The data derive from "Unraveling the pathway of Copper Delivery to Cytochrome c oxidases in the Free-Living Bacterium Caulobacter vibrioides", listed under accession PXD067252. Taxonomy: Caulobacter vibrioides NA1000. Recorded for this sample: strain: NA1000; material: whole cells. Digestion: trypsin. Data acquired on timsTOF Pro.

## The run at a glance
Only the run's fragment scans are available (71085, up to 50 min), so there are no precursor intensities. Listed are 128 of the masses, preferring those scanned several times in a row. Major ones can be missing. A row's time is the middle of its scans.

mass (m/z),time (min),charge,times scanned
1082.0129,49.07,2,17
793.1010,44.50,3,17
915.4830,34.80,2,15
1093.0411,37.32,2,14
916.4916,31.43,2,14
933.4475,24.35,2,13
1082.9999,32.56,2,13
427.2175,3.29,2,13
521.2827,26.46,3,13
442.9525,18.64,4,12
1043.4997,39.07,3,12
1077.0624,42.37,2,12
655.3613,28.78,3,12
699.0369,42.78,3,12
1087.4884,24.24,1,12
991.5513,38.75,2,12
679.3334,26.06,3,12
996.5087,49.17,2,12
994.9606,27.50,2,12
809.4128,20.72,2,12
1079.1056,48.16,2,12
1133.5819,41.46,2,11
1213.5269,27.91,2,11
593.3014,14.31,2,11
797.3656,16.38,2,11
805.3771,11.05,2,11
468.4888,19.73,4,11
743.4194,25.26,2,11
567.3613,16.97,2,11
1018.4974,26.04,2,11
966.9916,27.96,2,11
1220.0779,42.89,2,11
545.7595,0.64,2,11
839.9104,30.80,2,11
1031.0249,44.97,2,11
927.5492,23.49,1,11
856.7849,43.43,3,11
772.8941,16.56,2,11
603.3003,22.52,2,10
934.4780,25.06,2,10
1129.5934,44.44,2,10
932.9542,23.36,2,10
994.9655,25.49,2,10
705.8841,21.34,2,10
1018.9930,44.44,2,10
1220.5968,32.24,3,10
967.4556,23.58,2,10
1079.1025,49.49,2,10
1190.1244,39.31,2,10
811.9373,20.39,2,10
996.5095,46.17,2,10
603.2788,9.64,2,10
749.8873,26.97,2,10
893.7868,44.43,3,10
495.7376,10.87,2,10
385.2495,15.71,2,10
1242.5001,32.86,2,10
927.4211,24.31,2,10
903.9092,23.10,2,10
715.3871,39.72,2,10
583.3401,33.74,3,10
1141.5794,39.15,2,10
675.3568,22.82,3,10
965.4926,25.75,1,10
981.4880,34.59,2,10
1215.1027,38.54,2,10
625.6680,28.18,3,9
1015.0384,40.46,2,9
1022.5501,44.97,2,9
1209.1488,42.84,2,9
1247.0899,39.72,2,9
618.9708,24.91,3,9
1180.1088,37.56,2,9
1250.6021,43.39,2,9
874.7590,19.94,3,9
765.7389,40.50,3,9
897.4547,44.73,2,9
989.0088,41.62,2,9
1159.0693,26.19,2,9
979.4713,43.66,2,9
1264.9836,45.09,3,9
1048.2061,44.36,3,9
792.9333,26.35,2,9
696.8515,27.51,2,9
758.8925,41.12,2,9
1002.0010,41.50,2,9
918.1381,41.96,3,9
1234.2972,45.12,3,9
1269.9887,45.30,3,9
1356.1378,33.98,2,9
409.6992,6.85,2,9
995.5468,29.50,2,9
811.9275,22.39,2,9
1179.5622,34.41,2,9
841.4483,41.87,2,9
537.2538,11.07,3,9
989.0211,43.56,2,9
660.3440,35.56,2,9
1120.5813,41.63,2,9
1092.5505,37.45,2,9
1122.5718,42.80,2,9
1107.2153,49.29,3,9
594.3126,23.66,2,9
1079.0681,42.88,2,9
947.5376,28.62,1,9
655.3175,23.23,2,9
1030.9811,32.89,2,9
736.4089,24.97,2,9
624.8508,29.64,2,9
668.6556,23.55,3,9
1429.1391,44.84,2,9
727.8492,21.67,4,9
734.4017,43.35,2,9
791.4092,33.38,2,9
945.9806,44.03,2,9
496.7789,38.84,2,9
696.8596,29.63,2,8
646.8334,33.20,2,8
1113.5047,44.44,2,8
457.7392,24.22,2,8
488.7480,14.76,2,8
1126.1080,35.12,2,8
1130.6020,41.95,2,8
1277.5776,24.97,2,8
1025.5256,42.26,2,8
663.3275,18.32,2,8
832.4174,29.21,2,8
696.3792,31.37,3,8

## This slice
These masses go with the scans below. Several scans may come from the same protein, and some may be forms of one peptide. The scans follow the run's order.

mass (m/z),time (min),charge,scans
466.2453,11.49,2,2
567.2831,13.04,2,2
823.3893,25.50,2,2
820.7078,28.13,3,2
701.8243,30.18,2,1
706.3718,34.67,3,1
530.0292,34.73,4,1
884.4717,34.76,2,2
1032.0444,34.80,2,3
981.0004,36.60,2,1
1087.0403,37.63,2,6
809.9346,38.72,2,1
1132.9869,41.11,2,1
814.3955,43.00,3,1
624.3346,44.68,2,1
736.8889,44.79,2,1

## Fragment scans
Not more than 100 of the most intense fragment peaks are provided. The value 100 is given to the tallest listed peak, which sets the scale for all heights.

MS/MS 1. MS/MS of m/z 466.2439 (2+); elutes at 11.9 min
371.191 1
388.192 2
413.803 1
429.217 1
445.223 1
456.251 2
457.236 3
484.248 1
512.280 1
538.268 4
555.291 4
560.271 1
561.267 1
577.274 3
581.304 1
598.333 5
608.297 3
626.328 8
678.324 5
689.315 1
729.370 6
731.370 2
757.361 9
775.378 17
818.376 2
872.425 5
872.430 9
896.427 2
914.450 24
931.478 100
Assigned peaks:
577.274 → y5
678.324 → y6 +T
775.378 → y7 +P
388.192 → y7(2+)
484.248 → b4
555.291 → b5 +A
626.328 → b6 +A
757.361 → b7 +M
538.268 → b5-17
598.333 → a6
729.370 → a7
457.236 → precursor-18(2+)
931.478 → precursor
First choice: RPTEAAMR - confident

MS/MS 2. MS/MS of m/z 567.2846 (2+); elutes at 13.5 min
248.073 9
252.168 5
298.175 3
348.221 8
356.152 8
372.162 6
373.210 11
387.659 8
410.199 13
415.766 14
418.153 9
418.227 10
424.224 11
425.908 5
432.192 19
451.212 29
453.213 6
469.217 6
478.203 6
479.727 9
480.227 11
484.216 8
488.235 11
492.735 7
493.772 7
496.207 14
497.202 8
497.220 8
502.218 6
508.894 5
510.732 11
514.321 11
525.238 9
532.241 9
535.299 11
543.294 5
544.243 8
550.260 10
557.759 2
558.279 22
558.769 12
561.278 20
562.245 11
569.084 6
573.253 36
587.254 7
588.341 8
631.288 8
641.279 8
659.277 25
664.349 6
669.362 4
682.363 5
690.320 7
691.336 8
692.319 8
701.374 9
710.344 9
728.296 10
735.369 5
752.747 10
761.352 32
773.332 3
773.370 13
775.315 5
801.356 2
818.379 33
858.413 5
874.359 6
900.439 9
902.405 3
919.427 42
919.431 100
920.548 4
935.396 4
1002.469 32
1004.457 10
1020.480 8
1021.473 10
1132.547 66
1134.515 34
Assigned peaks:
424.224 → y3 +YNK
561.278 → y4 +H
690.320 → y5 +E
761.352 → y6 +A
818.379 → y7 +G
919.427 → y8 +T
1020.480 → y9 +T
510.732 → y9(2+)
373.210 → b4
710.344 → b7 +AEH
544.243 → y4-17
801.356 → y7-17
902.405 → y8-17
451.212 → y8-18(2+)
1002.469 → y9-18
502.218 → y9-17(2+)
298.175 → b3-18
558.279 → precursor-18(2+)
558.769 → precursor-17(2+)
First choice: LTTGAEHYNK - confident

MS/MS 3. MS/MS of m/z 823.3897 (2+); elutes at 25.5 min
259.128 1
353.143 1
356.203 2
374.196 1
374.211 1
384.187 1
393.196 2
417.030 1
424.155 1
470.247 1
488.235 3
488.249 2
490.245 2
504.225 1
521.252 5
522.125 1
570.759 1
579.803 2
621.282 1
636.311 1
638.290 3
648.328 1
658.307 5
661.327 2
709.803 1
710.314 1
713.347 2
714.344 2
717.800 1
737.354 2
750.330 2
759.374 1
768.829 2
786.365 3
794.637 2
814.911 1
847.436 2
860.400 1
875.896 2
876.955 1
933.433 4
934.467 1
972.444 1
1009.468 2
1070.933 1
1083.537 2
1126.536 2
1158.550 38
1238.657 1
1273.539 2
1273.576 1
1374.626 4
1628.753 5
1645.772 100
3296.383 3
Assigned peaks:
393.196 → y3 +MSR
521.252 → y4 +Q
658.307 → y5 +H
786.365 → y6 +Q
933.433 → y7 +F
1158.550 → y9 +PQ
1273.576 → y10 +D
1374.626 → y11 +T
488.235 → b5
713.347 → b7 +PQ
860.400 → b8 +F
504.225 → y4-17
1645.772 → precursor
First choice: TGITDPQFQHQMSR - confident

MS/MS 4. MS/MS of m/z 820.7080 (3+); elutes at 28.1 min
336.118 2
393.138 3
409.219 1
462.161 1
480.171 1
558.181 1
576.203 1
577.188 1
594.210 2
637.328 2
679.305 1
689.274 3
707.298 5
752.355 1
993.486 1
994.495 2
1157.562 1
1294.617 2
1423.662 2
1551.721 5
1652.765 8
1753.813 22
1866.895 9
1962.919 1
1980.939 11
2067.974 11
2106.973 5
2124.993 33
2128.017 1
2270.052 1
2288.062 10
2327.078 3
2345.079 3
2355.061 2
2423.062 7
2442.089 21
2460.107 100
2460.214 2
Assigned peaks:
409.219 → y3 +AYR
637.328 → y5 +VE
752.355 → y6 +D
994.495 → y8 +NK
1157.562 → y9 +Y
1294.617 → y10 +H
1423.662 → y11 +E
1551.721 → y13 +GA
1652.765 → y14 +T
1753.813 → y15 +T
1866.895 → y16 +L
1980.939 → y17 +N
2067.974 → y18 +S
2124.993 → y19 +G
2288.062 → y20 +Y
2345.079 → y21 +G
336.118 → b3 +DGY
393.138 → b4 +G
480.171 → b5 +S
594.210 → b6 +N
707.298 → b7 +L
1962.919 → y17-18
2106.973 → y19-18
2270.052 → y20-18
2327.078 → y21-18
462.161 → b5-18
576.203 → b6-18
577.188 → b6-17
679.305 → a7
2460.107 → precursor
First choice: DGYGSNLTTGAEHYNKDVEAYR - confident

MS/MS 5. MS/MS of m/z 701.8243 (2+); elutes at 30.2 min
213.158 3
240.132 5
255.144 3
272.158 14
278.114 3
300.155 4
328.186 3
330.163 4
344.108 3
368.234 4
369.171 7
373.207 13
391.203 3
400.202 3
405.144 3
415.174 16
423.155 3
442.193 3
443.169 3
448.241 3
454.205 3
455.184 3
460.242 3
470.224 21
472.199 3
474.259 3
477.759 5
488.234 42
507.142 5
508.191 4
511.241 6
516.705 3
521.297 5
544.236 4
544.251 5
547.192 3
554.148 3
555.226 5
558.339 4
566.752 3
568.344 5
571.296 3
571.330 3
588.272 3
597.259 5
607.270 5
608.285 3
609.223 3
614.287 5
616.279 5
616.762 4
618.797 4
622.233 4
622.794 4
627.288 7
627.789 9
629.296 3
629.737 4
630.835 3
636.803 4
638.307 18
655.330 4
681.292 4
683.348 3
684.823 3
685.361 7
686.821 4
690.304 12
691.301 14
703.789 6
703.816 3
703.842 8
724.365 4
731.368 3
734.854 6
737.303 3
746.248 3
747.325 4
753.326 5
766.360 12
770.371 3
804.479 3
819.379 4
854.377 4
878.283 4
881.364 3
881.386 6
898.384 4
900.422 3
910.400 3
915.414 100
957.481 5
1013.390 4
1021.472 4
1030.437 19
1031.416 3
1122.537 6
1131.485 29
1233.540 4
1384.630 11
Compared with scan 3, the neutral mass is about 243.13 Da lighter. Shared peaks include that scan's b5. Shifted by that mass: that scan's y4 to 278.114 (y2 here), y5 to 415.174 (y3 here), y7 to 690.304 (y5 here), y9 to 915.414 (y7 here), y10 to 1030.437 (y8 here).
Assigned peaks:
278.114 → y2 +QM
415.174 → y3 +H
690.304 → y5 +FQ
915.414 → y7 +PQ
1030.437 → y8 +D
1131.485 → y9 +T
622.794 → y10(2+) +I
272.158 → b3 +TGI
373.207 → b4 +T
488.234 → b5 +D
627.288 → b11(2+)
898.384 → y7-17
614.287 → y10-17(2+)
470.224 → b5-18
618.797 → b11-17(2+)
460.242 → a5
330.163 → internal ITD
442.193 → internal TDPQ
638.307 → internal PQFQH
766.360 → internal PQFQHQ
627.789 → b11(2+) isotope
First choice: TGITDPQFQHQM - confident

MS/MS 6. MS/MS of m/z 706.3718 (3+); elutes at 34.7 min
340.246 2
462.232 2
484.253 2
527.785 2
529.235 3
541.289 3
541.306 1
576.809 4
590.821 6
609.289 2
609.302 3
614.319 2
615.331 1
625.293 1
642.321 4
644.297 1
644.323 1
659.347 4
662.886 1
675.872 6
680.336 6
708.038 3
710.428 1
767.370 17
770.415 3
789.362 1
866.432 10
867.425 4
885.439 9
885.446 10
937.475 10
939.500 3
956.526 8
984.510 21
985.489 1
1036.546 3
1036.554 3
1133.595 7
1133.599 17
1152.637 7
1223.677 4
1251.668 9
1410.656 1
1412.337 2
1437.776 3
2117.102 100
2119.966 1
Assigned peaks:
462.232 → y4
609.302 → y5 +F
680.336 → y6 +A
767.370 → y7 +S
866.432 → y8 +V
937.475 → y9 +A
1036.546 → y10 +V
1133.595 → y11 +P
529.235 → b4
642.321 → b5 +L
770.415 → b6 +K
885.446 → b7 +D
984.510 → b8 +V
541.289 → b9(2+) +P
590.821 → b10(2+) +V
1251.668 → b11 +A
675.872 → b12(2+) +V
1437.776 → b13 +S
625.293 → b5-17
867.425 → b7-18
1223.677 → a11
2117.102 → precursor
First choice: REENLKDVPVAVSAFSAER - confident

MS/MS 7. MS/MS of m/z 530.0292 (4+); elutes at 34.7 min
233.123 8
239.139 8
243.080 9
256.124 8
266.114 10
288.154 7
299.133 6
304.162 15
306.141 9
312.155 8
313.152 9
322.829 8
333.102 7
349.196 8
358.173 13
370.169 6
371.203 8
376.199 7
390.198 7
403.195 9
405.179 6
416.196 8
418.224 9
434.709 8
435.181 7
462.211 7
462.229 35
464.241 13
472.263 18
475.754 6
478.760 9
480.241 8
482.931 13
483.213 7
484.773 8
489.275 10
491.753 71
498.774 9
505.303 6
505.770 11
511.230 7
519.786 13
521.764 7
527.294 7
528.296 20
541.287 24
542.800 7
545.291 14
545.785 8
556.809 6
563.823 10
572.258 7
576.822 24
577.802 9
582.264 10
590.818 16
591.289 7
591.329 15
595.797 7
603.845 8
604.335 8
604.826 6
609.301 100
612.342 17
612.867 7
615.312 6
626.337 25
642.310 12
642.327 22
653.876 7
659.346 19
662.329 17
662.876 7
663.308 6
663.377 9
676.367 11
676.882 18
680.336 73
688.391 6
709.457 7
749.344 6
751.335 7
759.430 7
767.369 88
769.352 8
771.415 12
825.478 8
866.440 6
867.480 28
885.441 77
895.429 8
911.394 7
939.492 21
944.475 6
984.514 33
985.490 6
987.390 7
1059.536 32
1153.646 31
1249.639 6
The same neutral mass as scan 6, at another charge and at about the same time. Shared peaks include scan 6's b8, b9(2+), b10(2+), y4, y5, y6, y7 and y8.
Assigned peaks:
304.162 → y2 +ER
462.229 → y4 +SA
609.301 → y5 +F
680.336 → y6 +A
767.369 → y7 +S
866.440 → y8 +V
642.327 → b5
885.441 → b7 +KD
984.514 → b8 +V
541.287 → b9(2+) +P
590.818 → b10(2+) +V
626.337 → b11(2+) +A
358.173 → y3-17
591.289 → y5-18
662.329 → y6-18
663.308 → y6-17
749.344 → y7-18
511.230 → b4-18
313.152 → b5-17(2+)
434.709 → b7-17(2+)
312.155 → internal DVP
First choice: REENLKDVPVAVSAFSAER - confident

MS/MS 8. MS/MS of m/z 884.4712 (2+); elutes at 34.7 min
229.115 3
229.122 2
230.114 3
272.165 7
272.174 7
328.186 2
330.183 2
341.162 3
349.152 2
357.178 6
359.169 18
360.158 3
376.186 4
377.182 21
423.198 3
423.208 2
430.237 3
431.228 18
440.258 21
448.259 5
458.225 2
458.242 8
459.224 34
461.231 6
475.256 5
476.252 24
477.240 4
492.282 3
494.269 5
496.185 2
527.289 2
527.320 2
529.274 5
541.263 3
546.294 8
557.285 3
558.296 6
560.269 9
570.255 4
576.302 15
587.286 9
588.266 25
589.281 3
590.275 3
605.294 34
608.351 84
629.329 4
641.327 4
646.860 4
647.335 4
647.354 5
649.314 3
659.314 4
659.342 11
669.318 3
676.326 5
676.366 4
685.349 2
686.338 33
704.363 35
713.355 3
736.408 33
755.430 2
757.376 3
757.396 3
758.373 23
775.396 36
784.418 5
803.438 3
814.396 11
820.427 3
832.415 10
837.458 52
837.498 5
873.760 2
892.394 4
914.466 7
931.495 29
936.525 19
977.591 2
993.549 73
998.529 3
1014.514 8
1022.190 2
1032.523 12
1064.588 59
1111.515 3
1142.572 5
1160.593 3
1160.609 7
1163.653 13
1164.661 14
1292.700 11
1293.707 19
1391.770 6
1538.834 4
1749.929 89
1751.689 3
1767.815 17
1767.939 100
Assigned peaks:
272.174 → y2 +PR
440.258 → y4 +PA
608.351 → y6 +PA
736.408 → y7 +Q
837.458 → y8 +T
936.525 → y9 +V
993.549 → y10 +G
1064.588 → y11 +A
1163.653 → y12 +V
1292.700 → y13 +E
646.860 → y13(2+)
1391.770 → y14 +V
1538.834 → y15 +F
230.114 → b2 +QT
377.182 → b3 +F
476.252 → b4 +V
605.294 → b5 +E
704.363 → b6 +V
775.396 → b7 +A
832.415 → b8 +G
931.495 → b9 +V
1032.523 → b10 +T
1160.593 → b11 +Q
494.269 → y5-17
359.169 → b3-18
360.158 → b3-17
458.242 → b4-18
459.224 → b4-17
587.286 → b5-18
588.266 → b5-17
757.396 → b7-18
758.373 → b7-17
914.466 → b9-17
1014.514 → b10-18
1142.572 → b11-18
448.259 → a4
676.366 → a6
1767.939 → precursor
328.186 → internal VEV
357.178 → internal EVAG
376.186 → internal FVE
475.256 → internal FVEV
1164.661 → y12 isotope
First choice: QTFVEVAGVTQPAPAPR - confident

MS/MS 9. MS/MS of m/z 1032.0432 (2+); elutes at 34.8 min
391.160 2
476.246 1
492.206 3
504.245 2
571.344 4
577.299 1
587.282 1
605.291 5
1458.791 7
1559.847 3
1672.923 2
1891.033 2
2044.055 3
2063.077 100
Assigned peaks:
571.344 → y5
1458.791 → y13
1559.847 → y14 +T
1672.923 → y15 +I
1891.033 → y17 +AF
391.160 → b4
504.245 → b5 +I
605.291 → b6 +T
587.282 → b6-18
476.246 → a5
577.299 → a6
2063.077 → precursor
First choice: GDAFITPQTVNGYKPEVVK - probable

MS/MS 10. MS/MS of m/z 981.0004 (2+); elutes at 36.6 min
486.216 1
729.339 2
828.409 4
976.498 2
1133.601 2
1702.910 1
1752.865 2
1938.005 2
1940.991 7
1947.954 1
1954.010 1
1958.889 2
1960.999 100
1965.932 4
Against scan 7, this peptide measures about 156.10 Da lighter. Moved by the same mass: that scan's b5 to 486.216 (b4 here), b7 to 729.339 (b6 here), b8 to 828.409 (b7 here).
Assigned peaks:
1133.601 → y11
1702.910 → y16
486.216 → b4
729.339 → b6 +KD
828.409 → b7 +V
1960.999 → precursor
First choice: EENLKDVPVAVSAFSAER - possible

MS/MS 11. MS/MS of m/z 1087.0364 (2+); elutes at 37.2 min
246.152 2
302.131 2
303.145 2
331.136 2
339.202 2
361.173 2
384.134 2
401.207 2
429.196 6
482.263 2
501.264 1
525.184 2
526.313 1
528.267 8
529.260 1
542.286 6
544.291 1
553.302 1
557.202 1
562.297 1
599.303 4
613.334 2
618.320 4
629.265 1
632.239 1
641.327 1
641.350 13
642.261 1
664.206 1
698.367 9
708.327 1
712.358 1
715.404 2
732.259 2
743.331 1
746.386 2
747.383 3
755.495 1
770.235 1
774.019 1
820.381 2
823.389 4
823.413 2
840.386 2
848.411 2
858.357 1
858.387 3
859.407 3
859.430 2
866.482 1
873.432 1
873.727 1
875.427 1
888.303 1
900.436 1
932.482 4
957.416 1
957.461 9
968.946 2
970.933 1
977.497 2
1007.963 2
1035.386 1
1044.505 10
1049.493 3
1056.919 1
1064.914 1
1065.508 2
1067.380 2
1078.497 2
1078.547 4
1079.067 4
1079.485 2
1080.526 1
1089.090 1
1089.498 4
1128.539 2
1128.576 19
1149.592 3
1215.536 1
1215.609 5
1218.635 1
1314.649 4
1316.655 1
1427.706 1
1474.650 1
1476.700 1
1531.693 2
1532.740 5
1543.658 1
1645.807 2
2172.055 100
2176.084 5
Assigned peaks: none made
First choice: no reliable match
Seems to contain ions of: VDDVVLGC(cam)VSPVGEQGSDIAR [z=2] - b4 429.196, b5 528.267, y6 618.320, b6 641.350, y8 875.427, b10 1044.505

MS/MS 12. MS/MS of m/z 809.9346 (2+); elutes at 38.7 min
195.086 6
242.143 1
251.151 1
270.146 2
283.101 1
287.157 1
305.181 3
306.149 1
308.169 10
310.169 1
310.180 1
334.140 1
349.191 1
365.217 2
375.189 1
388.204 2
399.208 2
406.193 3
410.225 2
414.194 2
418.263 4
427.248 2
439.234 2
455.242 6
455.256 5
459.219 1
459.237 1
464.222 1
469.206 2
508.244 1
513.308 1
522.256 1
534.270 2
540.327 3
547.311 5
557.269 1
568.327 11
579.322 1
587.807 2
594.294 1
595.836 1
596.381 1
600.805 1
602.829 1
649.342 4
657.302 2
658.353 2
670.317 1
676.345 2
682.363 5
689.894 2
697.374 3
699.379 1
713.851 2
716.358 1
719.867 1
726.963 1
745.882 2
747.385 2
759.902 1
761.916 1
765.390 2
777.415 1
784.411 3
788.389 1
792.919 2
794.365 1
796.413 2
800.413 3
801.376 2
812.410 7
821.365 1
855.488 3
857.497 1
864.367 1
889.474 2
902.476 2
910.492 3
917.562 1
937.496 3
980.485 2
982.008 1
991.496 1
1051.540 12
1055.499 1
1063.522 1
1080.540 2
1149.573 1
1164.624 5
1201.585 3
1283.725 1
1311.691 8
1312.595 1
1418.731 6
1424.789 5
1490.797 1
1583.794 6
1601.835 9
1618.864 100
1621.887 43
Assigned peaks:
305.181 → y3 +TGK
418.263 → y4 +L
547.311 → y5 +E
937.496 → y8 +NIY
1051.540 → y9 +N
1164.624 → y10 +L
1311.691 → y11 +F
1424.789 → y12 +I
195.086 → b2 +GH
308.169 → b3 +I
455.242 → b4 +F
568.327 → b5 +L
682.363 → b6 +N
796.413 → b7 +N
455.256 → b8(2+) +I
1201.585 → b10 +YE
649.342 → b11-17(2+)
540.327 → a5
1618.864 → precursor
406.193 → internal IYE
First choice: GHIFLNNIYELTGK - confident

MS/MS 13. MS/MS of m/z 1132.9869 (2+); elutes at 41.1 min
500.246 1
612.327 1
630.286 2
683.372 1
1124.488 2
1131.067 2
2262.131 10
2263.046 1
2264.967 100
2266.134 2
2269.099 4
Assigned peaks:
630.286 → y4
1124.488 → precursor-17(2+)
2264.967 → precursor
First choice: ESDLSLESIHDYMDEYYR - possible

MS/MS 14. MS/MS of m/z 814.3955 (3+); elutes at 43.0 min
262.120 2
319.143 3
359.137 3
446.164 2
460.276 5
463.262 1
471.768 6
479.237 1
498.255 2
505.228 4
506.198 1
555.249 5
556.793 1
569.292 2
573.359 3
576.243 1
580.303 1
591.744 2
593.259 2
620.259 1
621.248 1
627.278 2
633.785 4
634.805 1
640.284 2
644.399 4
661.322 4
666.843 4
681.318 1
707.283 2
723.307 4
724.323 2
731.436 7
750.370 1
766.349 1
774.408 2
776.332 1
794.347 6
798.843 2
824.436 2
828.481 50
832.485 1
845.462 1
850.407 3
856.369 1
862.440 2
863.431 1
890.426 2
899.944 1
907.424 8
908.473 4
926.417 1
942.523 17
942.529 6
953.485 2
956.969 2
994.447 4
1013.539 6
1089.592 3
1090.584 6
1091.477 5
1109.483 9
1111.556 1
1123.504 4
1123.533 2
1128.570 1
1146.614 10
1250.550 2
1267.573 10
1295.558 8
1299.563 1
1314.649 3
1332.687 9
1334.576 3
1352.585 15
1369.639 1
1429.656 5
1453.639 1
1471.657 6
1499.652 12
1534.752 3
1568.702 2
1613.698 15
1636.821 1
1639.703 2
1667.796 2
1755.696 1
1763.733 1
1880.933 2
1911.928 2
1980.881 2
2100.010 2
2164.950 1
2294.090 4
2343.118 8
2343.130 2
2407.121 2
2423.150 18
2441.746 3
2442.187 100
Assigned peaks:
460.276 → y4
573.359 → y5 +I
644.399 → y6 +A
731.436 → y7 +S
828.481 → y8 +P
942.523 → y9 +N
471.768 → y9(2+)
1089.592 → y10 +F
1146.614 → y11 +G
1332.687 → y12 +W
666.843 → y12(2+)
1534.752 → y14 +SD
824.436 → y15(2+) +L
479.237 → b5
723.307 → b7 +DE
794.347 → b8 +A
907.424 → b9 +L
994.447 → b10 +S
1109.483 → b11 +D
555.249 → b11(2+)
1295.558 → b12 +W
1352.585 → b13 +G
1499.652 → b14 +F
1613.698 → b15 +N
1091.477 → b21(2+)
463.262 → y9-17(2+)
576.243 → b6-18
776.332 → b8-18
1334.576 → b13-18
798.843 → b15-17(2+)
2164.950 → b21-17
766.349 → a8
1267.573 → a12
1471.657 → a14
262.120 → internal FN
359.137 → internal DWG
446.164 → internal SDWG
498.255 → internal PSAIE
569.292 → internal PSAIEA
First choice: IGGHNDEALSDWGFNPSAIEALK - confident
Probably co-isolated: VPFGENVFTWHDPAALVGGGESR [z=3] - y7 661.322, y8 774.408, y11 1013.539, y12 1128.570, b12 1429.656, b17 1880.933, y22 2343.118

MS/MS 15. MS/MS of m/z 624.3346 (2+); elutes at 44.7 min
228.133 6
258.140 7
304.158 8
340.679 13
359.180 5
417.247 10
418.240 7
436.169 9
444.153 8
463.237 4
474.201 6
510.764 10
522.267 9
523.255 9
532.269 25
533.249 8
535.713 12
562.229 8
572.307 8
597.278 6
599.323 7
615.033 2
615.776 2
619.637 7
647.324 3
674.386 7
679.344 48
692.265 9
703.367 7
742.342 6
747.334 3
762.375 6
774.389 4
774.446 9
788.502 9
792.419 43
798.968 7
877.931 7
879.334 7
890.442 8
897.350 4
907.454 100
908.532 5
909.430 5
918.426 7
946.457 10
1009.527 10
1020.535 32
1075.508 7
Assigned peaks:
304.158 → y2 +ER
417.247 → y3 +I
532.269 → y4 +D
679.344 → y5 +F
792.419 → y6 +I
907.454 → y7 +D
1020.535 → y8 +L
510.764 → y8(2+)
228.133 → b3 +GAV
890.442 → y7-17
First choice: GAVLDIFDIER - confident

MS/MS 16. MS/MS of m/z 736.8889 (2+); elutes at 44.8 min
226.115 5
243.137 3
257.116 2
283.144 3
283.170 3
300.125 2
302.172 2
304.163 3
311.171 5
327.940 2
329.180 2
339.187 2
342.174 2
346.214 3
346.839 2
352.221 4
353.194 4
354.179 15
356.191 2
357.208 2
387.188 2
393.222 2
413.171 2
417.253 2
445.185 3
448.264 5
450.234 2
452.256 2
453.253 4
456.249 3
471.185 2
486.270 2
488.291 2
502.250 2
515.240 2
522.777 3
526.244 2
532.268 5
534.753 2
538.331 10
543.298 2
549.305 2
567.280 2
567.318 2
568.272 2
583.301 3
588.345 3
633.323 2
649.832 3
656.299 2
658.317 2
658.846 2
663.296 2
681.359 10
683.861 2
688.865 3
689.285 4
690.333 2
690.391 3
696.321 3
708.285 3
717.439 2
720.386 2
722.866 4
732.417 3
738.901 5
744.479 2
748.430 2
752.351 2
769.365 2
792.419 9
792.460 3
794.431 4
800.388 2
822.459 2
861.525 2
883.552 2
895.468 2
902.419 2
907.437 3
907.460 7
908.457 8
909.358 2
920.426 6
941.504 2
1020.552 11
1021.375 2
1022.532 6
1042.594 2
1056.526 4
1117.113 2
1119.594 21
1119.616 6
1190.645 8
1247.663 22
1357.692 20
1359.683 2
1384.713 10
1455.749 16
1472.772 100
Compared with scan 15, this peptide measures about 225.11 Da heavier. Shared peaks include that scan's y2, y3, y4, y6, y7 and y8. Shifted by that mass: scan 15's b3 to 453.253 (b5 here).
Assigned peaks:
304.163 → y2 +ER
417.253 → y3 +I
532.268 → y4 +D
792.419 → y6 +IF
907.460 → y7 +D
1020.552 → y8 +L
1119.594 → y9 +V
1190.645 → y10 +A
1247.663 → y11 +G
226.115 → b2 +PQ
283.144 → b3 +G
354.179 → b4 +A
453.253 → b5 +V
681.359 → b7 +LD
794.431 → b8 +I
941.504 → b9 +F
1056.526 → b10 +D
515.240 → y4-17
502.250 → y8-17(2+)
1357.692 → y12-18
549.305 → b6-17
1472.772 → precursor
356.191 → internal QGAV
First choice: PQGAVLDIFDIER - confident

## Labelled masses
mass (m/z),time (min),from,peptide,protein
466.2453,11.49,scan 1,RPTEAAMR,Protein tyrosine phosphatase (A0A0H3CC46)
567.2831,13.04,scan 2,LTTGAEHYNK,TonB-dependent receptor (A0A0H3C5N1)
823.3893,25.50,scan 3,TGITDPQFQHQMSR,Alpha-methylacyl-CoA racemase (A0A0H3C7Q8)
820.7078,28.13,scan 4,DGYGSNLTTGAEHYNKDVEAYR,TonB-dependent receptor (A0A0H3C5N1)
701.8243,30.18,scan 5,TGITDPQFQHQM,Alpha-methylacyl-CoA racemase (A0A0H3C7Q8)
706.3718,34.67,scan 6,REENLKDVPVAVSAFSAER,TonB-dependent receptor (A0A0H3C5N1)
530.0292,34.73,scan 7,REENLKDVPVAVSAFSAER,TonB-dependent receptor (A0A0H3C5N1)
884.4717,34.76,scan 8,QTFVEVAGVTQPAPAPR,Alpha-methylacyl-CoA racemase (A0A0H3C7Q8)
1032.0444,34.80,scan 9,GDAFITPQTVNGYKPEVVK,TonB-dependent receptor (A0A0H3C5N1)
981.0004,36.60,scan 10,EENLKDVPVAVSAFSAER (uncertain),"TonB-dependent receptor (A0A0H3C5N1), if the peptide is right"
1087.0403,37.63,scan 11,unknown,-
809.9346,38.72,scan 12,GHIFLNNIYELTGK,Protein tyrosine phosphatase (A0A0H3CC46)
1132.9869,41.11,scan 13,ESDLSLESIHDYMDEYYR (uncertain),"Protein tyrosine phosphatase (A0A0H3CC46), if the peptide is right"
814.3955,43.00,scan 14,IGGHNDEALSDWGFNPSAIEALK,Alpha-methylacyl-CoA racemase (A0A0H3C7Q8)
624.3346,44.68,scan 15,GAVLDIFDIER,TonB-dependent receptor (A0A0H3C5N1)
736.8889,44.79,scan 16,PQGAVLDIFDIER,TonB-dependent receptor (A0A0H3C5N1)

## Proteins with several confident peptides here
- Scans 1 and 12: 2 peptides of Protein tyrosine phosphatase (CCNA_03050, A0A0H3CC46). These scans cover residues 188-209 of its 257 residues. Scan 13 may belong here too.
- Scans 2, 4, 6, 7, 9, 15 and 16: 6 peptides of TonB-dependent receptor (CCNA_00338, A0A0H3C5N1). These scans cover residues 46-64, 127-139, 211-232 and 498-516 of its 746 residues. Scan 10 may belong here too.
- Scans 3, 5, 8 and 14: 4 peptides of Alpha-methylacyl-CoA racemase (CCNA_01917, A0A0H3C7Q8). These scans cover residues 252-265, 317-333 and 348-370 of its 375 residues.